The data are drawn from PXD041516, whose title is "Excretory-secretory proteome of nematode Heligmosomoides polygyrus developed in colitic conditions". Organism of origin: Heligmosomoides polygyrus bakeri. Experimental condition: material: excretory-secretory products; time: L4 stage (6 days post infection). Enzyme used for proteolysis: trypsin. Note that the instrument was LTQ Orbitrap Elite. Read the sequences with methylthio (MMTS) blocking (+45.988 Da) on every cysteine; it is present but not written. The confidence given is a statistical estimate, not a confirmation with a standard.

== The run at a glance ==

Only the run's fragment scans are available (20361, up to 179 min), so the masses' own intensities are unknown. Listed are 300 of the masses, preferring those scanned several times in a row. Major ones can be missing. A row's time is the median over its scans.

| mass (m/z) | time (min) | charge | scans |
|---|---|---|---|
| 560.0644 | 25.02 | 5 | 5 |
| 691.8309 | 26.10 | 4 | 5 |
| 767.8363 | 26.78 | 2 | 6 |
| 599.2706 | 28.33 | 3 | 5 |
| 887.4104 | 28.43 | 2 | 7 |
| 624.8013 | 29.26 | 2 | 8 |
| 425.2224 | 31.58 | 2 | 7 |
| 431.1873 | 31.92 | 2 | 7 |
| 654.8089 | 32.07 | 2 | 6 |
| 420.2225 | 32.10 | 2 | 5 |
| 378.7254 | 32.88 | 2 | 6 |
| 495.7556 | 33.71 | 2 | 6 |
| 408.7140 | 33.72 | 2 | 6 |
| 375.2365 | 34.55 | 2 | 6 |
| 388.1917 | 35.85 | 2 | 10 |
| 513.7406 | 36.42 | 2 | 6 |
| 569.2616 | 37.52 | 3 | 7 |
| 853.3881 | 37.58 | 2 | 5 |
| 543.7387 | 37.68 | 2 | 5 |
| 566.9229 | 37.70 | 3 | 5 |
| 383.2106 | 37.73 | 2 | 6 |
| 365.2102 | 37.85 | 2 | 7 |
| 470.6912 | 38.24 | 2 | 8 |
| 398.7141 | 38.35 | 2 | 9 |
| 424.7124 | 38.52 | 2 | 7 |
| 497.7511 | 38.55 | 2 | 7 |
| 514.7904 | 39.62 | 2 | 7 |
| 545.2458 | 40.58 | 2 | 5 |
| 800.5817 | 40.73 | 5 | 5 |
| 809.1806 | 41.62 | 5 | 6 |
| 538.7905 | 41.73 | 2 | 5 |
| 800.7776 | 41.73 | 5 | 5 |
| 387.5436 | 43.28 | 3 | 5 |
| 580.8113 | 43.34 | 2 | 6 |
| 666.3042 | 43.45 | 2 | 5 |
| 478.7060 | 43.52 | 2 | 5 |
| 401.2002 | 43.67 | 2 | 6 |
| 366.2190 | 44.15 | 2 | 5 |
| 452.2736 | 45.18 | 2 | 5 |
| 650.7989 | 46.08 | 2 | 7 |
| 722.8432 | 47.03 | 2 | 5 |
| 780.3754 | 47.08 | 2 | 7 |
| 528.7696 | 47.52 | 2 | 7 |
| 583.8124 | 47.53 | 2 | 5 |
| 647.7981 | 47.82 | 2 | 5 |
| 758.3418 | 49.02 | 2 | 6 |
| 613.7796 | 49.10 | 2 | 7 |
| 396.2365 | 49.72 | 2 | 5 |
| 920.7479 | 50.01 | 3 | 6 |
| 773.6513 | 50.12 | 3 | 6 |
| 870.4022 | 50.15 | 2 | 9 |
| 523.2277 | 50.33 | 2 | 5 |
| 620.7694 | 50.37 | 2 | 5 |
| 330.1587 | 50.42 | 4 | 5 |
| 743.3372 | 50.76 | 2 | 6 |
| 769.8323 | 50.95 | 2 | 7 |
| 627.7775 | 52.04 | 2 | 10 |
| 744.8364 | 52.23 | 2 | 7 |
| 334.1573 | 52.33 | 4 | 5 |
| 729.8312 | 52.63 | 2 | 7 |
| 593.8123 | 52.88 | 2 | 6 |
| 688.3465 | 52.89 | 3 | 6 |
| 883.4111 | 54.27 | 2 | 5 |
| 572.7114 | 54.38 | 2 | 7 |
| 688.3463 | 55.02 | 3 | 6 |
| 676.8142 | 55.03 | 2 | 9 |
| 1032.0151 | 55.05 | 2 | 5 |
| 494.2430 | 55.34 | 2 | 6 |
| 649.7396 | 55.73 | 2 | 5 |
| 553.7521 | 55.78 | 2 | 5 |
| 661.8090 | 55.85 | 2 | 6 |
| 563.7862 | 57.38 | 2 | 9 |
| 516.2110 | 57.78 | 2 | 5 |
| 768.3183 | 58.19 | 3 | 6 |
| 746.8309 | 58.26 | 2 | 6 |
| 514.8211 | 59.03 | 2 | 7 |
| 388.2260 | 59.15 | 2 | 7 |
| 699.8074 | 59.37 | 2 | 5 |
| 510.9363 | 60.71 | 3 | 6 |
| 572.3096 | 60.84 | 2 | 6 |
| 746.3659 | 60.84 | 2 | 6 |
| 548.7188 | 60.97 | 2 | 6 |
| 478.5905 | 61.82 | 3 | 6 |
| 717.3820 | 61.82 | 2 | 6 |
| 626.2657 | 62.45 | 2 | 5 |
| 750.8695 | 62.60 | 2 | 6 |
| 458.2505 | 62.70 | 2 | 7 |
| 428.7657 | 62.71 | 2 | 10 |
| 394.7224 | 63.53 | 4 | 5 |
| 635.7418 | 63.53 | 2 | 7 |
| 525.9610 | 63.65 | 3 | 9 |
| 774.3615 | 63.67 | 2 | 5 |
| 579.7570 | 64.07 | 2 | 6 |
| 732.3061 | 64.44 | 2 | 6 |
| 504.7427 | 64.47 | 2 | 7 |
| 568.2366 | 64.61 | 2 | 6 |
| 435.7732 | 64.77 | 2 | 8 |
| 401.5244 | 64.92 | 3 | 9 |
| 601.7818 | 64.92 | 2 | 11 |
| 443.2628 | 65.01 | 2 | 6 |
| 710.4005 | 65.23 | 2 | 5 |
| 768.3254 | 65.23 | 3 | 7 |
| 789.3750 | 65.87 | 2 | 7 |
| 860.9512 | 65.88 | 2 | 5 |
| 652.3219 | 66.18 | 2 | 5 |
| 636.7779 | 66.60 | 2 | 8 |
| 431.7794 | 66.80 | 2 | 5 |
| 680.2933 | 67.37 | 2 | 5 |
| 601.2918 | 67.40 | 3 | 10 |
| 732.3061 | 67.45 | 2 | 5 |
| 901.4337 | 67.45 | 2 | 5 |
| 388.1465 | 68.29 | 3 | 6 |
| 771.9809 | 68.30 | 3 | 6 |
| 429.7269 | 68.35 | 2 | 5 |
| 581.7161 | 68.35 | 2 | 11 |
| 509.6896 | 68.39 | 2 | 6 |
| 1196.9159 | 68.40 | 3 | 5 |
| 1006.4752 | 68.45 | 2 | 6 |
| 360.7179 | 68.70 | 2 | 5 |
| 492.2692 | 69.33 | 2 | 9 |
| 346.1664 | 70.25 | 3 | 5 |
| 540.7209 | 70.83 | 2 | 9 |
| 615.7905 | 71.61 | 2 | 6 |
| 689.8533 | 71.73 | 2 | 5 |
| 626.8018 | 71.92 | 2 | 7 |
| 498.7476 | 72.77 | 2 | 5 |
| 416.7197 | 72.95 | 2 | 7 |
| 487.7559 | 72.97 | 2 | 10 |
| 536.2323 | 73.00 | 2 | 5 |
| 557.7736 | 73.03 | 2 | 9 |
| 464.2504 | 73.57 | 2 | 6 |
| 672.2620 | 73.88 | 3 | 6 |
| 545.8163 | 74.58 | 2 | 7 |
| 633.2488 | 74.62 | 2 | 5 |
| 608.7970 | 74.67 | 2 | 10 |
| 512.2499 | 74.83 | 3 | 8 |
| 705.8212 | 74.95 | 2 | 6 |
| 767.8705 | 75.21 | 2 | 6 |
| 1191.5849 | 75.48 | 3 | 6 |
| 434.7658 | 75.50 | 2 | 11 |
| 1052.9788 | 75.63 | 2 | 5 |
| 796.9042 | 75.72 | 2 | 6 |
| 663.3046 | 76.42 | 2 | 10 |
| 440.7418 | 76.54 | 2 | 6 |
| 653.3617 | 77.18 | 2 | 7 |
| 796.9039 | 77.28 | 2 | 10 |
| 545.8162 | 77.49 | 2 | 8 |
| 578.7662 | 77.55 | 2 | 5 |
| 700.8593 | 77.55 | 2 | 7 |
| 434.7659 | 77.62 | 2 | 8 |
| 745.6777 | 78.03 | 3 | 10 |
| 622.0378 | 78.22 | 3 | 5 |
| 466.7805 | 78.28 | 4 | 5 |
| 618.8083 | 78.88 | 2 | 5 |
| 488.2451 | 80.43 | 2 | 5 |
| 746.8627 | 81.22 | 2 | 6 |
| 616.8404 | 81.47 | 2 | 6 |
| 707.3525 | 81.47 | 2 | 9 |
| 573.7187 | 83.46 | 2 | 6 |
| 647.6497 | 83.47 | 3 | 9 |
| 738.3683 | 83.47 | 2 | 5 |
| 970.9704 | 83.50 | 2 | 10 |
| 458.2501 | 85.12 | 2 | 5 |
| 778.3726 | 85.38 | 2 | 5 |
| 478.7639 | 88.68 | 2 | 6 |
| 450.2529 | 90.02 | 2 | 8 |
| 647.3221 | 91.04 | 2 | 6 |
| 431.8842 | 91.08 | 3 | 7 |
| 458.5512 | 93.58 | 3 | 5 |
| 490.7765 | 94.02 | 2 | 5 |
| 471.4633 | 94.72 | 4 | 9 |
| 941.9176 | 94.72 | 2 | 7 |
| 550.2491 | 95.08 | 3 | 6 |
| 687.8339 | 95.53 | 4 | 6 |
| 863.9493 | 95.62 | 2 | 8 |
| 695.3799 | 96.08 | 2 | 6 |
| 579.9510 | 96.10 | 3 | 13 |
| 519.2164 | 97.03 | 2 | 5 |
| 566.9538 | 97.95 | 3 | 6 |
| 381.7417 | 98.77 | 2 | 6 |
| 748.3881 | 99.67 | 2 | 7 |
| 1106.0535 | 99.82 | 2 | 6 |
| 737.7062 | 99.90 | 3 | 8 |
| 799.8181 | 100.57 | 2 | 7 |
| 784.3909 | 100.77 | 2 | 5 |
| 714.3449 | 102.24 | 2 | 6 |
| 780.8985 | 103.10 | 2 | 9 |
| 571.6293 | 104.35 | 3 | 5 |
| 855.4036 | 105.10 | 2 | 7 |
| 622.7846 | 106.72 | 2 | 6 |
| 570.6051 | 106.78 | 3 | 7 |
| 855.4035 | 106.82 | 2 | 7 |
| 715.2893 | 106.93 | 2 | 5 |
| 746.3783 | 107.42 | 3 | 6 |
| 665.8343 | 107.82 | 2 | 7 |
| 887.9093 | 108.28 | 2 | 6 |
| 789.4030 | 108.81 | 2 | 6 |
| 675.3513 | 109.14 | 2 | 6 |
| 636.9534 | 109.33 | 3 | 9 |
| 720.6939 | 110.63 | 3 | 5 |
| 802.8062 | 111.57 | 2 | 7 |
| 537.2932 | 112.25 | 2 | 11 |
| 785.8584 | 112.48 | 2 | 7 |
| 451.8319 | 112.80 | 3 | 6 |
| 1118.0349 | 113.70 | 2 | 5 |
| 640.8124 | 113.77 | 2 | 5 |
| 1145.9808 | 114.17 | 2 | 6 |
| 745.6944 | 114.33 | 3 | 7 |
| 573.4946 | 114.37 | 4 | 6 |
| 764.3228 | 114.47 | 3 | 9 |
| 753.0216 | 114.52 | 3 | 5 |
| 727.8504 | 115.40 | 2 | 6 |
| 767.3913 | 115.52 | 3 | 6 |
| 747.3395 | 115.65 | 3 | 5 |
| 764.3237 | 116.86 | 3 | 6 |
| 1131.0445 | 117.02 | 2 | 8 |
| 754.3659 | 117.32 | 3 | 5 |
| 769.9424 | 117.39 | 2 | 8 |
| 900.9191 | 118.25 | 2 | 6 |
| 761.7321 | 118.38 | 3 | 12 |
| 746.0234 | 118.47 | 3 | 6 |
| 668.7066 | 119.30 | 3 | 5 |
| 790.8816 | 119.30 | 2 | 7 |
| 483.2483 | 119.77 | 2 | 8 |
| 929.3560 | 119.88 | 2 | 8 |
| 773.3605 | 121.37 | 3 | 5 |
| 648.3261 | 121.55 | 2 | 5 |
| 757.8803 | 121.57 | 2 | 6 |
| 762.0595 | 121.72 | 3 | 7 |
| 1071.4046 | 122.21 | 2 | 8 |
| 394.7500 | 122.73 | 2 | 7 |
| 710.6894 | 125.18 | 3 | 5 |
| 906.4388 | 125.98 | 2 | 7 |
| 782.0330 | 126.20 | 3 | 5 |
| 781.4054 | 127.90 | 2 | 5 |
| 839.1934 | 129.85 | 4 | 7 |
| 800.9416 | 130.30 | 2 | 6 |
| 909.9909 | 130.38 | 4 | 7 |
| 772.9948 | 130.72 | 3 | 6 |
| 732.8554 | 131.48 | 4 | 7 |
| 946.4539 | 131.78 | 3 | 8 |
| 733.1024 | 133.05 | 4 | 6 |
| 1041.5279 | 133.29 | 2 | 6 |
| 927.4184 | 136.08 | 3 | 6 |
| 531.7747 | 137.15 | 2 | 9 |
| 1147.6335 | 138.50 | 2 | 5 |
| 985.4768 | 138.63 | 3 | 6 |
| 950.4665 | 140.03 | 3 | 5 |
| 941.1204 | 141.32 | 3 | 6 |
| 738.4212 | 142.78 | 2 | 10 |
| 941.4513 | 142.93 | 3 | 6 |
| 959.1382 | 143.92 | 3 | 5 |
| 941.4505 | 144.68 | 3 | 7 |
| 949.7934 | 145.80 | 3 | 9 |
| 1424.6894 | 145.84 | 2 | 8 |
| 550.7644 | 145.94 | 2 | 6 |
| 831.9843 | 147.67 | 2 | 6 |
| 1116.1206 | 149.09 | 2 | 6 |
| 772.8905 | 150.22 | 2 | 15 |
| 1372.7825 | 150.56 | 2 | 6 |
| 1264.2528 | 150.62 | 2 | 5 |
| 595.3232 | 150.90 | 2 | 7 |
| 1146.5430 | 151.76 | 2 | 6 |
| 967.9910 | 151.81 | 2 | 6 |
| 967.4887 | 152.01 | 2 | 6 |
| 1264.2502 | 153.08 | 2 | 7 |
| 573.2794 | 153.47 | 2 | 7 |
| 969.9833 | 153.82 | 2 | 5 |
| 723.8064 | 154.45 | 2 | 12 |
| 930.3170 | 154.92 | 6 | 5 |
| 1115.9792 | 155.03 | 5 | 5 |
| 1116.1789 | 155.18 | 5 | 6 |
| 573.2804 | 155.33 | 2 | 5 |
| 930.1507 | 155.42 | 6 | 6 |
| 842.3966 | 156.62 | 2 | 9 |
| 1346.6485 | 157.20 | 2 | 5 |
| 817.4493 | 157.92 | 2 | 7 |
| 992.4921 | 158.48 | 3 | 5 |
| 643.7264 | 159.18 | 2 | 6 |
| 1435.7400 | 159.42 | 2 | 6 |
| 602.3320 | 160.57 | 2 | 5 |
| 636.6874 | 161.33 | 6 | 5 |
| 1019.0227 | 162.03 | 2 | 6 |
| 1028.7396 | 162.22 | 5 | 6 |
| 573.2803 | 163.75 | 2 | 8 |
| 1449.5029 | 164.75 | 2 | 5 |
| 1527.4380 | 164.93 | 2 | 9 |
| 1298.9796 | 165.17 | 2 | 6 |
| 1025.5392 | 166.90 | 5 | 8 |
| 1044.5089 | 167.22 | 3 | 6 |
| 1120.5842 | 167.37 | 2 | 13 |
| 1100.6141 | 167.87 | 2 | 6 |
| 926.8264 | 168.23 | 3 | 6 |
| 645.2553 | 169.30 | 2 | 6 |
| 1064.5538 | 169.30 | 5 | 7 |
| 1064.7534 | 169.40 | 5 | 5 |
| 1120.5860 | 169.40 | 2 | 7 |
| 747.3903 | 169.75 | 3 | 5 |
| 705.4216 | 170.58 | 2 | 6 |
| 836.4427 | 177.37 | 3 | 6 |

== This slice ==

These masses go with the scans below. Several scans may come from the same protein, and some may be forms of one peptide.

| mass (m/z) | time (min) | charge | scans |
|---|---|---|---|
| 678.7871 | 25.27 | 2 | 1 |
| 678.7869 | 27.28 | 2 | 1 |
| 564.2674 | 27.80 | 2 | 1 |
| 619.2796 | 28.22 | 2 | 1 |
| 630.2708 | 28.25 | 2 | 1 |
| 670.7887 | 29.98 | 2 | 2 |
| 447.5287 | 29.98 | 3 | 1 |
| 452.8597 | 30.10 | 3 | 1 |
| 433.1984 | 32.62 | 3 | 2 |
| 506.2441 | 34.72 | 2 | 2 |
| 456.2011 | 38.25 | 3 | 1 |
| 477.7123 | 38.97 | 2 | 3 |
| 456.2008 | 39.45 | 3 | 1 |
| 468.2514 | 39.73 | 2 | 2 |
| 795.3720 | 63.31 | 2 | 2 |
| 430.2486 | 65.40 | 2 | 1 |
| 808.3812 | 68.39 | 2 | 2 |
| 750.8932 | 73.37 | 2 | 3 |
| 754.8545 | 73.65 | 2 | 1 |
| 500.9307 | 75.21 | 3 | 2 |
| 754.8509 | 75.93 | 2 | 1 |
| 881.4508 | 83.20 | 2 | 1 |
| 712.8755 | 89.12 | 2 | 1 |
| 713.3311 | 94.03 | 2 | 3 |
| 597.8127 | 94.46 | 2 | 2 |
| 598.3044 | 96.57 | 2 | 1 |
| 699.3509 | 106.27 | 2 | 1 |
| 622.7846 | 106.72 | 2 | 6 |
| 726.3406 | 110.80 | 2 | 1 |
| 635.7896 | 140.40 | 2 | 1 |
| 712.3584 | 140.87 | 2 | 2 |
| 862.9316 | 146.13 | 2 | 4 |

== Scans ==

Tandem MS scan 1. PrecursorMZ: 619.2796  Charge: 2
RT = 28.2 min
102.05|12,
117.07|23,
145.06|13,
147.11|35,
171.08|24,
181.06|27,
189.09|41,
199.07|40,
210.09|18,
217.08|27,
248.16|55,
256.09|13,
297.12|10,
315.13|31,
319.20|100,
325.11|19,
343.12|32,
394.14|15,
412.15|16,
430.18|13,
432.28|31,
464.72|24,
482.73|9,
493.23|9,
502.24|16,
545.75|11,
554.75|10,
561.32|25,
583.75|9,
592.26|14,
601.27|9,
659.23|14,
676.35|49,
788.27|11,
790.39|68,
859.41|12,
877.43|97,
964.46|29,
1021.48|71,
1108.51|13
Call: ESGSSNDEIATK 0.99
From: F-BAR domain-containing protein (HPBE_LOCUS9834, A0A3P7ZEG5)
Fragment assignments:
319.20: y3
877.43: y8
1021.48: y10
790.39: y7
248.16: y2
676.35: y6
189.09: a2
199.07: b2-H2O
343.12: b4-H2O
432.28: y4
964.46: y9
217.08: b2
561.32: y5
117.07: int. SG-CO
502.24: y10-H2O^2+
659.23: b7-H2O
145.06: int. SG
1108.51: y11
256.09: b3-H2O
859.41: y8-H2O
102.05: a1
545.75: y11-H2O^2+
788.27: b8-H2O
482.73: y9^2+

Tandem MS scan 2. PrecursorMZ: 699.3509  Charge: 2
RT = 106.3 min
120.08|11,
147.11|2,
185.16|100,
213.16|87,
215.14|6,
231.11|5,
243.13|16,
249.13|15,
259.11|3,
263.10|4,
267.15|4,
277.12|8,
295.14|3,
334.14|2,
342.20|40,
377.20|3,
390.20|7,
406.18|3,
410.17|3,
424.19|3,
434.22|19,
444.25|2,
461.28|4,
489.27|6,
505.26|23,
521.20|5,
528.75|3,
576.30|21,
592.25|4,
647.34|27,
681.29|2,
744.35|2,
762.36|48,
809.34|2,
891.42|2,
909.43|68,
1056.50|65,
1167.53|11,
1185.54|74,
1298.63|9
Call: VLEFFDAAAGETK 0.99
From: F-BAR domain-containing protein (HPBE_LOCUS9834, A0A3P7ZEG5)
Fragment assignments:
185.16: a2
213.16: b2
1185.54: y11
909.43: y9
1056.50: y10
762.36: y8
342.20: b3
647.34: y7
505.26: y5
576.30: y6
434.22: y4
243.13: int. LE
1167.53: y11-H2O
120.08: imm F
1298.63: y12
277.12: int. EF
390.20: int. LEF
489.27: b4
215.14: int. LE-CO
267.15: int. FF-CO
461.28: a4
263.10: int. FD
377.20: y3
528.75: y10^2+
410.17: int. FFD
406.18: int. EFF-H2O
295.14: int. FF
259.11: int. EF-H2O
424.19: int. EFF
147.11: y1
891.42: y9-H2O
744.35: y8-H2O
334.14: int. FDA

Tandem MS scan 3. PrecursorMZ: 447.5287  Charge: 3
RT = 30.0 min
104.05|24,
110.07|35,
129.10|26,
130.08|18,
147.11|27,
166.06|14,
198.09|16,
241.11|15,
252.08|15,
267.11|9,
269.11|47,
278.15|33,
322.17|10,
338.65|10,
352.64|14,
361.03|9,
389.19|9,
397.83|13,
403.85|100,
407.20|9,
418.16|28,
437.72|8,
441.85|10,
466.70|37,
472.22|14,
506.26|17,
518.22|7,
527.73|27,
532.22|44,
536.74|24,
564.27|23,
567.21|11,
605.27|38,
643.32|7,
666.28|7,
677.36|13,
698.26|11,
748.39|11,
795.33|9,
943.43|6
Call: MHEANDHVEMK 0.99
From: F-BAR domain-containing protein (HPBE_LOCUS9834, A0A3P7ZEG5)
Fragment assignments:
403.85: y10^3+
269.11: b2
532.22: b9^2+
605.27: y10^2+
110.07: imm H
278.15: y2
418.16: b7^2+
147.11: y1
527.73: y9-H2O^2+
104.05: imm M
536.74: y9^2+
130.08: y1-NH3
506.26: y4
241.11: a2
472.22: y8^2+
698.26: b6
441.85: precursor-NH3^3+
322.17: y5^2+
389.19: y3-H2O
267.11: int. HE
407.20: y3
643.32: y5
943.43: y8

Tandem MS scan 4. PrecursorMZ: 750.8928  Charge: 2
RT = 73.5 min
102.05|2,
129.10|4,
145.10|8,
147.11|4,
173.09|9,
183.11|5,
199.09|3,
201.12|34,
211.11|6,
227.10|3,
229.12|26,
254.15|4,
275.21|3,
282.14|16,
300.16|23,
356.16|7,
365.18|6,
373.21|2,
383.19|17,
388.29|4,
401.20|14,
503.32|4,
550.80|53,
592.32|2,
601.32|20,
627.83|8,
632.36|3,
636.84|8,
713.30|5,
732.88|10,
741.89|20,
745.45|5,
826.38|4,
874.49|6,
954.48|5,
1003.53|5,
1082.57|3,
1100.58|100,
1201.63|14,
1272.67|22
Call: EVATPEELEDLKK 0.99
From: F-BAR domain-containing protein (HPBE_LOCUS9834, A0A3P7ZEG5)
Fragment assignments:
1100.58: y9
550.80: y9^2+
201.12: a2
229.12: b2
300.16: b3
1272.67: y11
601.32: y10^2+
741.89: precursor-H2O^2+
383.19: b4-H2O
282.14: b3-H2O
401.20: b4
1201.63: y10
173.09: int. AT
627.83: y11-H2O^2+
145.10: int. AT-CO
636.84: y11^2+
874.49: y7
211.11: b2-H2O
713.30: int. PEELED
745.45: y6
1003.53: y8
388.29: y3
147.11: y1
503.32: y4
632.36: y5
1082.57: y9-H2O
275.21: y2
227.10: int. PE
102.05: a1
373.21: a4
592.32: y10-H2O^2+

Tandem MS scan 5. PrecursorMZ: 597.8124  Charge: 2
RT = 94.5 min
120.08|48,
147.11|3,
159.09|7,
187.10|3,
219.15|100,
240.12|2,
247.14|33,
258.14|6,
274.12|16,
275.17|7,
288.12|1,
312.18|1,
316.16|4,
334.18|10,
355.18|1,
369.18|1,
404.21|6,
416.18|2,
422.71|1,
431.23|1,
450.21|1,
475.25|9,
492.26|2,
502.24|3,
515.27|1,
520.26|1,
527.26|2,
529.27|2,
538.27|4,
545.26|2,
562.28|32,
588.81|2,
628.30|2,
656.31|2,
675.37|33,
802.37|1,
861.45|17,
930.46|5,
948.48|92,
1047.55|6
Call: FVSWLSAEQK 0.99
From: F-BAR domain-containing protein (HPBE_LOCUS9834, A0A3P7ZEG5)
Fragment assignments:
219.15: a2
948.48: y8
120.08: imm F
675.37: y6
247.14: b2
562.28: y5
861.45: y7
334.18: b3
475.25: y4
159.09: imm W
275.17: y2
1047.55: y9
404.21: y3
930.46: y8-H2O
316.16: b3-H2O
502.24: b4-H2O
492.26: a4
588.81: precursor-H2O^2+
416.18: int. SAEQ
431.23: y7^2+
288.12: int. SAE
515.27: y9-H2O^2+
520.26: b4
422.71: y7-NH3^2+

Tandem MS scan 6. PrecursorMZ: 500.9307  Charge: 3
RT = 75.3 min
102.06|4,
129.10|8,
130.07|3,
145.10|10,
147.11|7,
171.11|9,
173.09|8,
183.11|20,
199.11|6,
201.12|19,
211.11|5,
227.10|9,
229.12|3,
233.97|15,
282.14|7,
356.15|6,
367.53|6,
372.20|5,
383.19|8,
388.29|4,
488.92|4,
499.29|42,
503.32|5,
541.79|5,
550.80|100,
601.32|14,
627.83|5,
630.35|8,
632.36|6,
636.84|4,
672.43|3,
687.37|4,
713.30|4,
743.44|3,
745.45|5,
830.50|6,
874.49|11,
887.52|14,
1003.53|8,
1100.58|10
The same neutral mass as scan 4, at another charge, but 2 min later. Recurring here: that scan's y5, y6, y7, y8, y9, y9^2+, y10^2+ and y11^2+.
Call: EVATPEELEDLKK 0.99
From: F-BAR domain-containing protein (HPBE_LOCUS9834, A0A3P7ZEG5)
Fragment assignments:
550.80: y9^2+
201.12: a2
601.32: y10^2+
874.49: y7
145.10: int. AT-CO
1100.58: y9
227.10: int. PE
1003.53: y8
383.19: b4-H2O
173.09: int. AT
147.11: y1
199.11: int. TP
632.36: y5
745.45: y6
541.79: y9-H2O^2+
503.32: y4
627.83: y11-H2O^2+
713.30: int. PEELED
388.29: y3
636.84: y11^2+
229.12: b2

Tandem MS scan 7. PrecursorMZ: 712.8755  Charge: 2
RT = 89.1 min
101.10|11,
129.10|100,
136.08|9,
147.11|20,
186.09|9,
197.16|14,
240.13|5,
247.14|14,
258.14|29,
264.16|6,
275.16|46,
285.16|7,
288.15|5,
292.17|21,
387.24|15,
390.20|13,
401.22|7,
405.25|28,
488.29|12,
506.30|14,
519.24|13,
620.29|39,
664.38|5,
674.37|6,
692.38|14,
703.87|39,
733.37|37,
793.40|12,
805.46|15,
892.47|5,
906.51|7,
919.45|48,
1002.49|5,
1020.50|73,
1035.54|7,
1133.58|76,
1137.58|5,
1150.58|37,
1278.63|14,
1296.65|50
Call: KYLTWLTEDQK 0.99
From: F-BAR domain-containing protein (HPBE_LOCUS9834, A0A3P7ZEG5)
Fragment assignments:
129.10: y1-H2O
1133.58: y9
1020.50: y8
1296.65: y10
919.45: y7
620.29: y5
703.87: precursor-H2O^2+
1150.58: b9
733.37: y6
258.14: y2-NH3
405.25: b3
292.17: b2
147.11: y1
387.24: b3-H2O
805.46: b6
1278.63: b10
692.38: b5
506.30: b4
390.20: y3
519.24: y4
488.29: b4-H2O
136.08: imm Y
401.22: int. LTW
1035.54: b8
906.51: b7
674.37: b5-H2O
1002.49: y8-H2O
664.38: a5

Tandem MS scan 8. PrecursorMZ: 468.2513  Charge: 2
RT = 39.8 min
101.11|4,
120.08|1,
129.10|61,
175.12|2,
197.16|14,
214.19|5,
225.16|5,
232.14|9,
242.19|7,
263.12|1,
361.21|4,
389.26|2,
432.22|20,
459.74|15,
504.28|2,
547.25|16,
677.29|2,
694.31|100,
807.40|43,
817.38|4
Call: KIFDAEGR 0.99
From: F-BAR domain-containing protein (HPBE_LOCUS9834, A0A3P7ZEG5)
Fragment assignments:
694.31: y6
807.40: y7
432.22: y4
547.25: y5
459.74: precursor-NH3^2+
232.14: y2
242.19: b2
214.19: a2
225.16: b2-NH3
101.11: a1
175.12: y1
504.28: b4
389.26: b3
677.29: y6-NH3
120.08: imm F

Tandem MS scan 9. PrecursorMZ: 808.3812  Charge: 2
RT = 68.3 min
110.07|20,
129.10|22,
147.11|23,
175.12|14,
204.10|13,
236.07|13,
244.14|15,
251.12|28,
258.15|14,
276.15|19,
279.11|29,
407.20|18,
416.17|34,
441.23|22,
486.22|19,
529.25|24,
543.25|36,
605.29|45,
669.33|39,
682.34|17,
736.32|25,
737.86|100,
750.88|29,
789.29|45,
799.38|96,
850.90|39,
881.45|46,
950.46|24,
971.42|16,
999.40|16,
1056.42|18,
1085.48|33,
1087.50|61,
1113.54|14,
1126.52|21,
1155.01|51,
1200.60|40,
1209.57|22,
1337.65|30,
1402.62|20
Call: [+26.0157]-DHHLHTLEEAMEK 0.50
From: F-BAR domain-containing protein (HPBE_LOCUS9834, A0A3P7ZEG5), if the peptide is right
Fragment assignments:
737.86: y12^2+
799.38: precursor-H2O^2+
1087.50: y9
605.29: b10^2+
1200.60: y10
669.33: y11^2+
416.17: b3
1337.65: y11
279.11: b2
251.12: a2
736.32: y6
529.25: b4
950.46: y8
147.11: y1
129.10: y1-H2O
1209.57: b10
110.07: imm H
276.15: y2
407.20: y3
258.15: y2-H2O

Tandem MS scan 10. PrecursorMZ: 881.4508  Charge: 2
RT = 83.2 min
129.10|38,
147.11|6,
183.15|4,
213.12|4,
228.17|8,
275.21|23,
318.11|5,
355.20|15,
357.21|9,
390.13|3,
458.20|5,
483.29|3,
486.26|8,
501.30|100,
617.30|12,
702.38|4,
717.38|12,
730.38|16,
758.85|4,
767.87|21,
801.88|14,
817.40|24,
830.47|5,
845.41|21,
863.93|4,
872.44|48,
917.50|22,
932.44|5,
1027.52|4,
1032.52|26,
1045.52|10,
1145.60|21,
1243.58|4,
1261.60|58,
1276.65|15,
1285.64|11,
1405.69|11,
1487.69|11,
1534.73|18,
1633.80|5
Call: KVEEMIDSITDPEKK 0.99
From: F-BAR domain-containing protein (HPBE_LOCUS9834, A0A3P7ZEG5)
Fragment assignments:
501.30: y4
1261.60: b11
872.44: precursor-H2O^2+
129.10: y1-H2O
1032.52: y9
817.40: y14^2+
275.21: y2
917.50: y8
767.87: y13^2+
1145.60: y10
845.41: b7
1534.73: y13
730.38: b6
355.20: int. PEK
1276.65: y11
717.38: y6
617.30: b5
1405.69: y12
1487.69: b13
1045.52: b9
357.21: b3
486.26: b4
147.11: y1
1633.80: y14
932.44: b8
830.47: y7
1243.58: b11-H2O
702.38: a6
1027.52: b9-H2O
390.13: int. EEM
483.29: y4-H2O

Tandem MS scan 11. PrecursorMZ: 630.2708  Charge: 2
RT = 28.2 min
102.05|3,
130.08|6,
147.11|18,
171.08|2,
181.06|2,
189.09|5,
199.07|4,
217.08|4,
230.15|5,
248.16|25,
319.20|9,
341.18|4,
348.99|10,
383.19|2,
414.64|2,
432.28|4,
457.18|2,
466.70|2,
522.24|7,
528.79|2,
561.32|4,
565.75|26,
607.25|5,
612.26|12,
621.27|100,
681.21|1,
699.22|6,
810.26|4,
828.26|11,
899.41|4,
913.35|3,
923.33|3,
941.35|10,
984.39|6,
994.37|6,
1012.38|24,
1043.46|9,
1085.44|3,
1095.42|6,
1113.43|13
Relative to scan 1, this peptide measures about 21.98 Da heavier. Shared peaks include scan 1's b2, y2, y3, y4 and y5. Moved by the same mass: that scan's y8 to 899.41, y10 to 1043.46.
Call: ESGSSNDEIATK plus a sodium ion in place of a proton (+21.982 Da), site not determined 0.90
From: F-BAR domain-containing protein (HPBE_LOCUS9834, A0A3P7ZEG5)
Fragment assignments:
621.27: precursor-H2O^2+
565.75: y11^2+
248.16: y2
1012.38: b10
147.11: y1
1113.43: b11
828.26: b8
941.35: b9
1043.46: y10
319.20: y3
522.24: y10^2+
130.08: y1-NH3
984.39: a10
994.37: b10-H2O
699.22: b7
1095.42: b11-H2O
189.09: a2
230.15: y2-H2O
899.41: y8
561.32: y5
432.28: y4
199.07: b2-H2O
810.26: b8-H2O
217.08: b2
923.33: b9-H2O
1085.44: a11
102.05: a1
913.35: a9
681.21: b7-H2O

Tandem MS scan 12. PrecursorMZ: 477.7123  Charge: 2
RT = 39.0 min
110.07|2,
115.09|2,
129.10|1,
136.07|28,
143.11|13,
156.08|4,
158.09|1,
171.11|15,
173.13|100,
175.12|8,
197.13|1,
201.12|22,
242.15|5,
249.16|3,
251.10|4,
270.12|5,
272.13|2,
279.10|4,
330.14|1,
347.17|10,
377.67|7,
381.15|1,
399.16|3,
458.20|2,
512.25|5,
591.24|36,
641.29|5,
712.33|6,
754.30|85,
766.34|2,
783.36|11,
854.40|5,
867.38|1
Call: SLYDEGDR 0.99
From: F-BAR domain-containing protein (HPBE_LOCUS9834, A0A3P7ZEG5)
Fragment assignments:
173.13: a2
754.30: y6
591.24: y5
136.07: imm Y
201.12: b2
347.17: y3
175.12: y1
279.10: int. YD
458.20: y4-H2O
867.38: y7
330.14: y3-NH3
158.09: y1-NH3

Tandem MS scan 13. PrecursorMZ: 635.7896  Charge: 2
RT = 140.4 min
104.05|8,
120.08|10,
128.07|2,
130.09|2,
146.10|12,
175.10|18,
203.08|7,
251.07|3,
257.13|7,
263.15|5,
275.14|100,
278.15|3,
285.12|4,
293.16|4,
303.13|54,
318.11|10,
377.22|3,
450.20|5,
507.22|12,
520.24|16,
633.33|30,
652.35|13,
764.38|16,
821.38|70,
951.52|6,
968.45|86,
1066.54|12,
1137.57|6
Call: [+26.0157]-EFFGMLSEER 0.90
From: F-BAR domain-containing protein (HPBE_LOCUS9834, A0A3P7ZEG5)
Fragment assignments:
275.14: a2
968.45: y8
821.38: y7
303.13: b2
633.33: y5
520.24: y4
507.22: b4
120.08: imm F
104.05: imm M
450.20: b3
285.12: b2-H2O
128.07: a1

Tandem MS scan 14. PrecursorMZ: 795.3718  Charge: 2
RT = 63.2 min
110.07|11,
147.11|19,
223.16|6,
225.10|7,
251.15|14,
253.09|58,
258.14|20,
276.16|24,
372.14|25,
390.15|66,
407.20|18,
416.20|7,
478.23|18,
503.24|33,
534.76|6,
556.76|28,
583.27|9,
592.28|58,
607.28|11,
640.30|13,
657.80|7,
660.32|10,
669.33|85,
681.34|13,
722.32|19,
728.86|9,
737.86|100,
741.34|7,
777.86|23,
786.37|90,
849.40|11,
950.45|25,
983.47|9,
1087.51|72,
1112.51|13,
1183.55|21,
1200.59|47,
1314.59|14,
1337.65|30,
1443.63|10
Call: DHHLHTLEEAMEK 0.99
From: F-BAR domain-containing protein (HPBE_LOCUS9834, A0A3P7ZEG5)
Fragment assignments:
737.86: y12^2+
786.37: precursor-H2O^2+
669.33: y11^2+
1087.51: y9
390.15: b3
592.28: b10^2+
253.09: b2
1200.59: y10
503.24: b4
1337.65: y11
556.76: b9^2+
950.45: y8
372.14: b3-H2O
276.16: y2
1183.55: b10
147.11: y1
722.32: b12^2+
407.20: y3
478.23: y4
1314.59: b11
251.15: int. HL
640.30: b5
1112.51: b9
849.40: y7
607.28: y5
110.07: imm H
1443.63: b12
660.32: y11-H2O^2+
983.47: b8
583.27: b10-H2O^2+
728.86: y12-H2O^2+
657.80: b11^2+
225.10: a2
416.20: y7-H2O^2+
741.34: b6
223.16: int. HL-CO

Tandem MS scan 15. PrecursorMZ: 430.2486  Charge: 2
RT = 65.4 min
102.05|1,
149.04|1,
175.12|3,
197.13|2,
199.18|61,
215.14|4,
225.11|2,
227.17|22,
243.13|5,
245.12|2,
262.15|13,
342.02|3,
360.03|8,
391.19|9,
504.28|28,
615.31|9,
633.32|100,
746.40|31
Call: LLELESR 0.99
From: F-BAR domain-containing protein (HPBE_LOCUS9834, A0A3P7ZEG5)
Fragment assignments:
633.32: y5
199.18: a2
746.40: y6
504.28: y4
227.17: b2
262.15: y2
391.19: y3
615.31: y5-H2O
243.13: int. LE
215.14: int. LE-CO
175.12: y1
245.12: y2-NH3
102.05: imm E

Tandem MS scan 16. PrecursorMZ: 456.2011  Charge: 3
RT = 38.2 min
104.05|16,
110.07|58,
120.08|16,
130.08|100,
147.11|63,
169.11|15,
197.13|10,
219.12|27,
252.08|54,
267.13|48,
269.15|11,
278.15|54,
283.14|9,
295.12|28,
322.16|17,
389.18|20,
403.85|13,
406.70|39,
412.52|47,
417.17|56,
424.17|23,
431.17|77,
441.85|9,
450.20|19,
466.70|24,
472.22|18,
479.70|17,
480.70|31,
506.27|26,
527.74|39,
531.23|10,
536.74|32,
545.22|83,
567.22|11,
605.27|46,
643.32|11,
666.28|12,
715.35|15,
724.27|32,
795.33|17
Against scan 3, this peptide measures about 26.02 Da heavier. Recurring here: that scan's y2, y4, y5, y5^2+, y8^2+, y9^2+, y10^2+ and y10^3+. Shifted by that mass, divided by the ion's charge: scan 3's b2 to 295.12, b6 to 724.27, b7^2+ to 431.17, b9^2+ to 545.22.
Call: [+26.0157]-MHEANDHVEMK 0.85
From: F-BAR domain-containing protein (HPBE_LOCUS9834, A0A3P7ZEG5)
Fragment assignments:
545.22: b9^2+
431.17: b7^2+
147.11: y1
110.07: imm H
278.15: y2
267.13: a2
605.27: y10^2+
527.74: y9-H2O^2+
724.27: b6
536.74: y9^2+
480.70: b8^2+
295.12: b2
506.27: y4
389.18: y3-H2O
450.20: precursor-H2O^3+
472.22: y8^2+
322.16: y5^2+
104.05: imm M
403.85: y10^3+
643.32: y5

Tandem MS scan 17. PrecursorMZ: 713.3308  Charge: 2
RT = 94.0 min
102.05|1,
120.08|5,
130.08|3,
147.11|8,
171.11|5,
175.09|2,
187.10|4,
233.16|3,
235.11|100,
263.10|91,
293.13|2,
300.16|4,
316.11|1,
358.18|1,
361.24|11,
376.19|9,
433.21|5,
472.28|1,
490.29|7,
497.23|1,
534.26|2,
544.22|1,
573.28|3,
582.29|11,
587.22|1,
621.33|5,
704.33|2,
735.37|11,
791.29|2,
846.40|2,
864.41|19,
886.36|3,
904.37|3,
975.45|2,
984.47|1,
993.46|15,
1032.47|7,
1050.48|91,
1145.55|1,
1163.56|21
Call: DFLGEENMETIK 0.99
From: F-BAR domain-containing protein (HPBE_LOCUS9834, A0A3P7ZEG5)
Fragment assignments:
235.11: a2
1050.48: y9
263.10: b2
1163.56: y10
864.41: y7
993.46: y8
735.37: y6
361.24: y3
582.29: y10^2+
376.19: b3
147.11: y1
490.29: y4
1032.47: y9-H2O
171.11: int. LG
433.21: b4
621.33: y5
120.08: imm F
300.16: int. LGE
573.28: y10-H2O^2+
846.40: y7-H2O
704.33: precursor-H2O^2+
975.45: y8-H2O
316.11: int. GEE
358.18: b3-H2O
1145.55: y10-H2O
472.28: y4-H2O
102.05: imm E
497.23: y8^2+

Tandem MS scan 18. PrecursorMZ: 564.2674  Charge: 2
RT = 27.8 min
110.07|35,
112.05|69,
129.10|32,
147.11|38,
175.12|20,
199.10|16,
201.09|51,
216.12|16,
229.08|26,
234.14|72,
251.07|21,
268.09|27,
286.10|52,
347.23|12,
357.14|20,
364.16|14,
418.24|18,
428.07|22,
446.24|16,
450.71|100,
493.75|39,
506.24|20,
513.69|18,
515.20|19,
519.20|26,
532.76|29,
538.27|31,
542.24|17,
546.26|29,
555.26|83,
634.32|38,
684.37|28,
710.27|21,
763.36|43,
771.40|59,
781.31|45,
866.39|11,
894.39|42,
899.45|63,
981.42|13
Call: [+26.0157]-DSGASHEAISK 0.80
From: F-BAR domain-containing protein (HPBE_LOCUS9834, A0A3P7ZEG5), if the peptide is right
Fragment assignments:
555.26: precursor-H2O^2+
234.14: y2
899.45: y9
771.40: y7
286.10: b3
201.09: a2
781.31: b8
894.39: b9
493.75: y10^2+
110.07: imm H
129.10: y1-H2O
684.37: y6
268.09: b3-H2O
229.08: b2
710.27: b7
357.14: b4
981.42: b10
347.23: y3
866.39: a9

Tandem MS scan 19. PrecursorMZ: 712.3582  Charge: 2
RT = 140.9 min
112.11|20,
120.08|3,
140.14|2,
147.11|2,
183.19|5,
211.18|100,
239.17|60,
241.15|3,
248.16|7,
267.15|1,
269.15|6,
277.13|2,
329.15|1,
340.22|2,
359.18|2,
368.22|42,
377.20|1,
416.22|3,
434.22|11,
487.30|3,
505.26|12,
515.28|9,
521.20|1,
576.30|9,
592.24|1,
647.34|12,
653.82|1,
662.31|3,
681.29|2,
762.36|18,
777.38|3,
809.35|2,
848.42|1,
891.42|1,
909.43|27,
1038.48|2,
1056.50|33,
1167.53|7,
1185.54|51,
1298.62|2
Relative to scan 2, the neutral mass is about 26.01 Da heavier. Shared peaks include scan 2's y5, y6, y7, y8, y9, y10, y11 and y12. Shifted by that mass: that scan's b2 to 239.17, b3 to 368.22, b4 to 515.28.
Call: [+26.0157]-VLEFFDAAAGETK 0.85
From: F-BAR domain-containing protein (HPBE_LOCUS9834, A0A3P7ZEG5)
Fragment assignments:
211.18: a2
239.17: b2
1185.54: y11
368.22: b3
1056.50: y10
909.43: y9
762.36: y8
647.34: y7
505.26: y5
434.22: y4
515.28: b4
576.30: y6
1167.53: y11-H2O
248.16: y2
120.08: imm F
777.38: b6
416.22: y4-H2O
340.22: a3
1038.48: y10-H2O
147.11: y1
1298.62: y12
377.20: y3
329.15: int. DAAA
891.42: y9-H2O
848.42: b7

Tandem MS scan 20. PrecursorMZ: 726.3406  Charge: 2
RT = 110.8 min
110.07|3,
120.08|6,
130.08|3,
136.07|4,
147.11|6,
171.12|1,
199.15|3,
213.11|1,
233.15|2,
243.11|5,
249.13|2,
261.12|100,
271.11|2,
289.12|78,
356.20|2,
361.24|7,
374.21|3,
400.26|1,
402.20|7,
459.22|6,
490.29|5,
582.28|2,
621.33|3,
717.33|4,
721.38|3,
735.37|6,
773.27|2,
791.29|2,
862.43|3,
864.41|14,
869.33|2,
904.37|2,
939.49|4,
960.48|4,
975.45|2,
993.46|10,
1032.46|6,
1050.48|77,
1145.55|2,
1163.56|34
Relative to scan 17, the neutral mass is about 26.02 Da heavier. The peaks in common include that scan's y4, y5, y6, y7, y8, y9, y10 and y10^2+. Moved by the same mass: that scan's b2 to 289.12, b3 to 402.20, b4 to 459.22.
Call: [+26.0157]-DFLGEENMETIK 0.80
From: F-BAR domain-containing protein (HPBE_LOCUS9834, A0A3P7ZEG5), if the peptide is right
Fragment assignments:
261.12: a2
289.12: b2
1050.48: y9
1163.56: y10
864.41: y7
993.46: y8
402.20: b3
361.24: y3
1032.46: y9-H2O
147.11: y1
735.37: y6
459.22: b4
120.08: imm F
490.29: y4
717.33: precursor-H2O^2+
374.21: a3
621.33: y5
1145.55: y10-H2O
271.11: b2-H2O
582.28: y10^2+
975.45: y8-H2O

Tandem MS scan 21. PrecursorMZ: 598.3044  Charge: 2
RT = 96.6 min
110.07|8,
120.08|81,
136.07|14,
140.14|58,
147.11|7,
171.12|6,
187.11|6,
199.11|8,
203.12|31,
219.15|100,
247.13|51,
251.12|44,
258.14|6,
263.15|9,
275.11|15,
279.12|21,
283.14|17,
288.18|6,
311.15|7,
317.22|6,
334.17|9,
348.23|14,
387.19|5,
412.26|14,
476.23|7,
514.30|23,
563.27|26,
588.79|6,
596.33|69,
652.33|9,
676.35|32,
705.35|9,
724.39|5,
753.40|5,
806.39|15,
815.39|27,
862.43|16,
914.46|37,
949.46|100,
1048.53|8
Relative to scan 5, the neutral mass is about 0.98 Da heavier. The peaks in common include scan 5's b3. Shifted by that mass: that scan's y4 to 476.23, y5 to 563.27, y6 to 676.35, y7 to 862.43, y8 to 949.46.
Call: FVSWLSAEQ[+0.9840]K 0.98
From: F-BAR domain-containing protein (HPBE_LOCUS9834, A0A3P7ZEG5)
Fragment assignments:
219.15: a2
949.46: y8
120.08: imm F
676.35: y6
563.27: y5
862.43: y7
334.17: b3
1048.53: y9
147.11: y1
476.23: y4

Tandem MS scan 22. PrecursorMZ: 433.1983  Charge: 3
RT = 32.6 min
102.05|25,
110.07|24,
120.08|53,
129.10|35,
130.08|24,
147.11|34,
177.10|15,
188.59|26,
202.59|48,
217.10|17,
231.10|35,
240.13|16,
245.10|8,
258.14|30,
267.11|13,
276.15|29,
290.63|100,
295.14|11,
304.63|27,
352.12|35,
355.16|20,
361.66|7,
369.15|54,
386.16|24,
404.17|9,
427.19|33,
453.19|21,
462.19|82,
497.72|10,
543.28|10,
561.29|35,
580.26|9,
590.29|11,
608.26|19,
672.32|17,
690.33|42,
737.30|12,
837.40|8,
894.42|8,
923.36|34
Call: HEHGFEEGVEK 0.99
From: F-BAR domain-containing protein (HPBE_LOCUS9834, A0A3P7ZEG5)
Fragment assignments:
462.19: b8^2+
369.15: b6^2+
120.08: imm F
202.59: b3^2+
690.33: y6
561.29: y5
231.10: b4^2+
923.36: b8
147.11: y1
427.19: precursor-H2O^3+
258.14: y2-H2O
276.15: y2
304.63: b5^2+
102.05: imm E
386.16: b3-H2O
110.07: imm H
608.26: b5
672.32: y6-H2O
267.11: b2
737.30: b6
543.28: y5-H2O
404.17: b3
580.26: a5
837.40: y7
894.42: y8

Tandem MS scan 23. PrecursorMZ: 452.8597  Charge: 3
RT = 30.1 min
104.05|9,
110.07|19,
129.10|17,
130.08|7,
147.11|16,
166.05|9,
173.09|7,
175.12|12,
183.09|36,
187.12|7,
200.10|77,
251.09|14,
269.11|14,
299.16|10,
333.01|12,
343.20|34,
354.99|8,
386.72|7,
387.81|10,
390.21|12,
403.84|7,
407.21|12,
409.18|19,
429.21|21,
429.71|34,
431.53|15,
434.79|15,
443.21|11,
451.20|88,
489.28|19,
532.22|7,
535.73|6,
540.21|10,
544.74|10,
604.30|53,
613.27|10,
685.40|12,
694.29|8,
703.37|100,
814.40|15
Call: MHEANDHVEM[+15.9949]K 0.30
From: F-BAR domain-containing protein (HPBE_LOCUS9834, A0A3P7ZEG5), if the peptide is right
Fragment assignments:
110.07: imm H
129.10: y1-H2O
431.53: precursor-CH4SO^3+
269.11: b2
251.09: b2-H2O
613.27: y10^2+
544.74: y9^2+
104.05: imm M
532.22: b9^2+
535.73: y9-H2O^2+

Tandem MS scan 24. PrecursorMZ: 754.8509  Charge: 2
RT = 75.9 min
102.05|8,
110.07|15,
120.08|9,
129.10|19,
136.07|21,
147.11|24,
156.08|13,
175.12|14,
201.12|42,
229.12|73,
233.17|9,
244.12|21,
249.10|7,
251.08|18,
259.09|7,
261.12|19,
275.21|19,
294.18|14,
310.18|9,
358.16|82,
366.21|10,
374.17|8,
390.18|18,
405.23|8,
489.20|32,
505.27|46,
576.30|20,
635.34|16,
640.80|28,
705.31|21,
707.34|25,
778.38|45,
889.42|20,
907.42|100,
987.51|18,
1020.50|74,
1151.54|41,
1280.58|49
Call: VEEMIEAMADDKK 0.99
From: F-BAR domain-containing protein (HPBE_LOCUS9834, A0A3P7ZEG5)
Fragment assignments:
907.42: y8
358.16: b3
1020.50: y9
229.12: b2
1280.58: y11
778.38: y7
201.12: a2
1151.54: y10
489.20: b4
640.80: y11^2+
707.34: y6
147.11: y1
705.31: y12^2+
889.42: y8-H2O
576.30: y5
275.21: y2
129.10: y1-H2O
374.17: int. EMI
102.05: imm E
259.09: int. EE

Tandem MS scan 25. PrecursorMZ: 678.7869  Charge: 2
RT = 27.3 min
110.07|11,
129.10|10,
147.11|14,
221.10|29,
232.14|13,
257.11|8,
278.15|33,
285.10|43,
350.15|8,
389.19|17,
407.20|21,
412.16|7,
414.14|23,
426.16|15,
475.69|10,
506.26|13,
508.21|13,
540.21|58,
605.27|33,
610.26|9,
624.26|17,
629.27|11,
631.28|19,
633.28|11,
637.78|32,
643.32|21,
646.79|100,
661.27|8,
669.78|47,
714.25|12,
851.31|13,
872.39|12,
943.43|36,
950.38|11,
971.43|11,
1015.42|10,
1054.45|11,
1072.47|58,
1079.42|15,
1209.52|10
Compared with scan 3, the neutral mass is about 15.99 Da heavier. Recurring here: scan 3's y1, y2, y3, y4, y5, y8 and y10^2+. Shifted by that mass, divided by the ion's charge: scan 3's b2 to 285.10, b6 to 714.25, b7^2+ to 426.16, b9^2+ to 540.21.
Call: M[+15.9949]HEANDHVEMK 0.99
From: F-BAR domain-containing protein (HPBE_LOCUS9834, A0A3P7ZEG5)
Fragment assignments:
646.79: precursor-CH4SO^2+
1072.47: y9
540.21: b9^2+
669.78: precursor-H2O^2+
285.10: b2
943.43: y8
605.27: y10^2+
278.15: y2
221.10: b2-CH4SO
414.14: b3
643.32: y5
407.20: y3
389.19: y3-H2O
1079.42: b9
426.16: b7^2+
147.11: y1
851.31: b7
506.26: y4
714.25: b6
872.39: y7
110.07: imm H
950.38: b8
1054.45: y9-H2O
1209.52: y10
129.10: y1-H2O
1015.42: b9-CH4SO
475.69: b8^2+
257.11: a2
350.15: b3-CH4SO

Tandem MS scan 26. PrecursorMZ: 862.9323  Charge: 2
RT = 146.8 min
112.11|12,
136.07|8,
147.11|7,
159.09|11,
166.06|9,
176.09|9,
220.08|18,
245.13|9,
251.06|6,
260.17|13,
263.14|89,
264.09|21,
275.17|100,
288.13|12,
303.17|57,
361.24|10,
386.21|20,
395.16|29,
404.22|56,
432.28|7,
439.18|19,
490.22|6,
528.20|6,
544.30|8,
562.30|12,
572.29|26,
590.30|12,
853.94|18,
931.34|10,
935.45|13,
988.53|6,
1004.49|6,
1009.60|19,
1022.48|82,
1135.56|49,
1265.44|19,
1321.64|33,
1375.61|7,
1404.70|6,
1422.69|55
Call: [+26.0157]-YLTWLSEDQMATIK 0.75
From: F-BAR domain-containing protein (HPBE_LOCUS9834, A0A3P7ZEG5), if the peptide is right
Fragment assignments:
275.17: a2
1022.48: y9
303.17: b2
404.22: b3
1422.69: y12
1135.56: y10
1321.64: y11
572.29: b4-H2O
386.21: b3-H2O
935.45: y8
288.13: int. TW
562.30: a4
590.30: b4
159.09: imm W
136.07: imm Y
147.11: y1
432.28: y4

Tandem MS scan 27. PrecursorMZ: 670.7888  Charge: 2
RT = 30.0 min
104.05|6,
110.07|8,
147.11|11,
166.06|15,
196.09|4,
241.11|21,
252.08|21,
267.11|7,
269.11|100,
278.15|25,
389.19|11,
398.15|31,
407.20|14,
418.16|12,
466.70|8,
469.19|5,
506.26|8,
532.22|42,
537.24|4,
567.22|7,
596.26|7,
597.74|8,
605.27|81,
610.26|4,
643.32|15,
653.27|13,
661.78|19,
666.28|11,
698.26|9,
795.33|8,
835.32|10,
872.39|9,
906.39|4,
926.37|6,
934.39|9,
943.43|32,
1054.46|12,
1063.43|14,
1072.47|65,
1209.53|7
The same neutral mass as scan 3, in a different charge state and at about the same time. Shared peaks include scan 3's b9^2+, y1, y2, y3, y4, y5, y8 and y10^2+.
Call: MHEANDHVEMK 0.99
From: F-BAR domain-containing protein (HPBE_LOCUS9834, A0A3P7ZEG5)
Fragment assignments:
269.11: b2
605.27: y10^2+
1072.47: y9
532.22: b9^2+
943.43: y8
398.15: b3
278.15: y2
241.11: a2
661.78: precursor-H2O^2+
643.32: y5
1063.43: b9
407.20: y3
1054.46: y9-H2O
418.16: b7^2+
389.19: y3-H2O
147.11: y1
835.32: b7
872.39: y7
698.26: b6
934.39: b8
110.07: imm H
506.26: y4
597.74: b10^2+
596.26: y10-H2O^2+
1209.53: y10
267.11: int. HE
104.05: imm M
469.19: b4
906.39: a8

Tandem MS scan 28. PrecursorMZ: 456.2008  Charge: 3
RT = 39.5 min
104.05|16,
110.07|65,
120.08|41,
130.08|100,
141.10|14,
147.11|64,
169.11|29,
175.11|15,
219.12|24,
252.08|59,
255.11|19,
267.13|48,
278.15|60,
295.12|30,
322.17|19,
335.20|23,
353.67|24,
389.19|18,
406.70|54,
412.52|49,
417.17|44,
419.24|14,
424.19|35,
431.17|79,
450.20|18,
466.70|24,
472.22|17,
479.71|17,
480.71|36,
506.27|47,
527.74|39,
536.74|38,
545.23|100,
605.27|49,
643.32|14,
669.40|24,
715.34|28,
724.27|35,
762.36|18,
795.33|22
The same precursor as scan 16. Shared peaks include that scan's b9^2+, y1, y2, y5, y5^2+, y8^2+, y9^2+ and y10^2+.
Call: [+26.0157]-MHEANDHVEMK 0.85
From: F-BAR domain-containing protein (HPBE_LOCUS9834, A0A3P7ZEG5)
Fragment assignments:
545.23: b9^2+
431.17: b7^2+
110.07: imm H
147.11: y1
278.15: y2
605.27: y10^2+
267.13: a2
527.74: y9-H2O^2+
536.74: y9^2+
480.71: b8^2+
724.27: b6
295.12: b2
322.17: y5^2+
389.19: y3-H2O
450.20: precursor-H2O^3+
472.22: y8^2+
104.05: imm M
643.32: y5

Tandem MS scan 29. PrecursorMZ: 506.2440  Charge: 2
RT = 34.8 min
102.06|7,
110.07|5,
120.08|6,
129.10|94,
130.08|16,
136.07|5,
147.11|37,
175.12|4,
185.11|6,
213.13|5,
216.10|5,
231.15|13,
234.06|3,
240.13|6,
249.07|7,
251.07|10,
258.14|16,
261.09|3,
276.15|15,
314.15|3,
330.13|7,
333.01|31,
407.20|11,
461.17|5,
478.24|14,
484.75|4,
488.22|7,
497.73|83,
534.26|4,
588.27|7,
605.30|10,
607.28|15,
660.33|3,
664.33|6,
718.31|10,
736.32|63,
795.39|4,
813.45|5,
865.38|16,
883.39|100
Call: KFEEAMEK 0.99
From: F-BAR domain-containing protein (HPBE_LOCUS9834, A0A3P7ZEG5)
Fragment assignments:
883.39: y7
129.10: y1-H2O
497.73: precursor-NH3^2+
736.32: b6
147.11: y1
865.38: b7
276.15: y2
607.28: y5
478.24: y4
407.20: y3
605.30: b5
718.31: b6-H2O
330.13: int. EEA
588.27: b5-NH3
120.08: imm F
461.17: int. EEAM
534.26: b4
261.09: int. ME

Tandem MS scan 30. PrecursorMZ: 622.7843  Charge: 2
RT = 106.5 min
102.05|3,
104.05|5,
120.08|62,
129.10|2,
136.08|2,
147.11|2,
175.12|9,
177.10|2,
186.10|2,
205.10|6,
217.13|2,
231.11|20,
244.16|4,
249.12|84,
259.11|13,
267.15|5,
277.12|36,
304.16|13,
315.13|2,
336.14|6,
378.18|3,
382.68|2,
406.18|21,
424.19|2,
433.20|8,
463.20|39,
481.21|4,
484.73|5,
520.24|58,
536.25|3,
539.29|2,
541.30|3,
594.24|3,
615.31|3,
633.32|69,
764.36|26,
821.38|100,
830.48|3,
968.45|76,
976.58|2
Compared with scan 13, this peptide measures about 26.01 Da lighter. Shared peaks include that scan's y4, y5, y7 and y8. Moved by the same mass: scan 13's b2 to 277.12, b3 to 424.19, b4 to 481.21.
Call: EFFGMLSEER 0.99
From: F-BAR domain-containing protein (HPBE_LOCUS9834, A0A3P7ZEG5)
Fragment assignments:
821.38: y7
249.12: a2
968.45: y8
633.32: y5
120.08: imm F
520.24: y4
463.20: b4-H2O
277.12: b2
764.36: y6
406.18: b3-H2O
304.16: y2
259.11: b2-H2O
175.12: y1
433.20: y3
205.10: int. FG
336.14: int. FGM
484.73: y8^2+
104.05: imm M
481.21: b4
102.05: a1
594.24: b5-H2O
615.31: y5-H2O
382.68: y6^2+
424.19: b3
177.10: int. FG-CO

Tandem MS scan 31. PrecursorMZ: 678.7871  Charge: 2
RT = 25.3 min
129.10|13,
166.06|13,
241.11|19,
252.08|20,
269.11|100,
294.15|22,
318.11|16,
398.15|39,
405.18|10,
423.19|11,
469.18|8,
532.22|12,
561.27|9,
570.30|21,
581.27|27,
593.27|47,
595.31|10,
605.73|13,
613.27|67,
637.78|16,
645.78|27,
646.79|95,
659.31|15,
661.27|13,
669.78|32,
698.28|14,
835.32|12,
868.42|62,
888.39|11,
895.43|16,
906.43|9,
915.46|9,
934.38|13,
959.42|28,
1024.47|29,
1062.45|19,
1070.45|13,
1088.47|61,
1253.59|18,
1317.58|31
Compared with scan 3, this peptide measures about 16.00 Da heavier. Recurring here: scan 3's b2 and b9^2+. Moved by the same mass, divided by the ion's charge: scan 3's y2 to 294.15, y3 to 423.19, y5 to 659.31, y8 to 959.42, y10^2+ to 613.27.
Call: MHEANDHVEM[+15.9949]K 0.99
From: F-BAR domain-containing protein (HPBE_LOCUS9834, A0A3P7ZEG5)
Fragment assignments:
269.11: b2
646.79: precursor-CH4SO^2+
613.27: y10^2+
1088.47: y9
398.15: b3
669.78: precursor-H2O^2+
1024.47: y9-CH4SO
959.42: y8
581.27: y10-CH4SO^2+
294.15: y2
241.11: a2
895.43: y8-CH4SO
659.31: y5
605.73: b10^2+
934.38: b8
1070.45: y9-H2O
129.10: y1-H2O
532.22: b9^2+
835.32: b7
888.39: y7
423.19: y3
405.18: y3-H2O
469.18: b4

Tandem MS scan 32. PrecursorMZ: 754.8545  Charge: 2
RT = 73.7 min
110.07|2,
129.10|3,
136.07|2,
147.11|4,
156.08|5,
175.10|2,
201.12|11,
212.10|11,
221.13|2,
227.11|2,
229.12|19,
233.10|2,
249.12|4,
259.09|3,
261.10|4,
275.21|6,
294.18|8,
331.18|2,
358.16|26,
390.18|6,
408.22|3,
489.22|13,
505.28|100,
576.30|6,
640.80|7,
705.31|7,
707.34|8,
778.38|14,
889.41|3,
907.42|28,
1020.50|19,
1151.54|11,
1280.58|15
The same precursor as scan 24, but 2 min earlier. Shared peaks include scan 24's y6, y7, y8, y9, y10, y11, y11^2+ and y12^2+.
Call: VEEMIEAMADDKK 0.99
From: F-BAR domain-containing protein (HPBE_LOCUS9834, A0A3P7ZEG5)
Fragment assignments:
907.42: y8
358.16: b3
1020.50: y9
229.12: b2
1280.58: y11
778.38: y7
201.12: a2
1151.54: y10
707.34: y6
640.80: y11^2+
705.31: y12^2+
275.21: y2
576.30: y5
147.11: y1
889.41: y8-H2O
129.10: y1-H2O
259.09: int. EE

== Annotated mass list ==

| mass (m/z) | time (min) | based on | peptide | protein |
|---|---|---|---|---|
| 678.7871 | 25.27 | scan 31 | MHEANDHVEM[+15.9949]K | F-BAR domain-containing protein (A0A3P7ZEG5) |
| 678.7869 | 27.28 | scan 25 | M[+15.9949]HEANDHVEMK | F-BAR domain-containing protein (A0A3P7ZEG5) |
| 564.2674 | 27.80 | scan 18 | [+26.0157]-DSGASHEAISK (uncertain) | F-BAR domain-containing protein (A0A3P7ZEG5), if the peptide is right |
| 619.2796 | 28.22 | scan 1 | ESGSSNDEIATK | F-BAR domain-containing protein (A0A3P7ZEG5) |
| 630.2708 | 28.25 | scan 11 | ESGSSNDEIATK with a sodium ion in place of a proton (+21.982 Da); the site is not settled | F-BAR domain-containing protein (A0A3P7ZEG5) |
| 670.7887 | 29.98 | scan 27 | MHEANDHVEMK | F-BAR domain-containing protein (A0A3P7ZEG5) |
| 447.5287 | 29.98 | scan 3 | MHEANDHVEMK | F-BAR domain-containing protein (A0A3P7ZEG5) |
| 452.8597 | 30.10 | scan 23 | MHEANDHVEM[+15.9949]K (only a guess) | F-BAR domain-containing protein (A0A3P7ZEG5), if the peptide is right |
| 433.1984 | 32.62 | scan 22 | HEHGFEEGVEK | F-BAR domain-containing protein (A0A3P7ZEG5) |
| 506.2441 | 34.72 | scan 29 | KFEEAMEK | F-BAR domain-containing protein (A0A3P7ZEG5) |
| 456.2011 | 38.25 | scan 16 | [+26.0157]-MHEANDHVEMK | F-BAR domain-containing protein (A0A3P7ZEG5) |
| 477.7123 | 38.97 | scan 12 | SLYDEGDR | F-BAR domain-containing protein (A0A3P7ZEG5) |
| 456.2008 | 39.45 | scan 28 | [+26.0157]-MHEANDHVEMK | F-BAR domain-containing protein (A0A3P7ZEG5) |
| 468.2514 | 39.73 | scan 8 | KIFDAEGR | F-BAR domain-containing protein (A0A3P7ZEG5) |
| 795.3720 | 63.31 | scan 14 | DHHLHTLEEAMEK | F-BAR domain-containing protein (A0A3P7ZEG5) |
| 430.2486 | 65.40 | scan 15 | LLELESR | F-BAR domain-containing protein (A0A3P7ZEG5) |
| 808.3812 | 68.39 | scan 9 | [+26.0157]-DHHLHTLEEAMEK (only a guess) | F-BAR domain-containing protein (A0A3P7ZEG5), if the peptide is right |
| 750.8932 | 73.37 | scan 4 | EVATPEELEDLKK | F-BAR domain-containing protein (A0A3P7ZEG5) |
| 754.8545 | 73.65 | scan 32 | VEEMIEAMADDKK | F-BAR domain-containing protein (A0A3P7ZEG5) |
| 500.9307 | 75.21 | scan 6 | EVATPEELEDLKK | F-BAR domain-containing protein (A0A3P7ZEG5) |
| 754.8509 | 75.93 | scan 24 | VEEMIEAMADDKK | F-BAR domain-containing protein (A0A3P7ZEG5) |
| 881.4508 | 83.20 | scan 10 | KVEEMIDSITDPEKK | F-BAR domain-containing protein (A0A3P7ZEG5) |
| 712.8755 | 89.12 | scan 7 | KYLTWLTEDQK | F-BAR domain-containing protein (A0A3P7ZEG5) |
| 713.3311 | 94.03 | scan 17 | DFLGEENMETIK | F-BAR domain-containing protein (A0A3P7ZEG5) |
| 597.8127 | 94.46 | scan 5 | FVSWLSAEQK | F-BAR domain-containing protein (A0A3P7ZEG5) |
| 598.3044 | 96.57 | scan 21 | FVSWLSAEQ[+0.9840]K | F-BAR domain-containing protein (A0A3P7ZEG5) |
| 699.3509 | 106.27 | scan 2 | VLEFFDAAAGETK | F-BAR domain-containing protein (A0A3P7ZEG5) |
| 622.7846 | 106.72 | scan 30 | EFFGMLSEER | F-BAR domain-containing protein (A0A3P7ZEG5) |
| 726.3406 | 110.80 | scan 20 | [+26.0157]-DFLGEENMETIK (uncertain) | F-BAR domain-containing protein (A0A3P7ZEG5), if the peptide is right |
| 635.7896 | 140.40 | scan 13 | [+26.0157]-EFFGMLSEER | F-BAR domain-containing protein (A0A3P7ZEG5) |
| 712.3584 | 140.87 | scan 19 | [+26.0157]-VLEFFDAAAGETK | F-BAR domain-containing protein (A0A3P7ZEG5) |
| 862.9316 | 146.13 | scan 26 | [+26.0157]-YLTWLSEDQMATIK (uncertain) | F-BAR domain-containing protein (A0A3P7ZEG5), if the peptide is right |

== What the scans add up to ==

- Scans 1, 2, 3, 4, 5, 6, 7, 8, 10, 11, 12, 13, 14, 15, 16, 17, 19, 21, 22, 24, 25, 27, 28, 29, 30, 31 and 32: 16 peptides of F-BAR domain-containing protein (HPBE_LOCUS9834, A0A3P7ZEG5). These scans cover residues 456-465, 483-506, 509-515, 547-567, 615-626, 641-655, 677-689, 704-711, 718-730, 762-786, 815-832 and 837-844 of its 1629 residues. Scans 9, 18, 20, 23 and 26 may belong here too.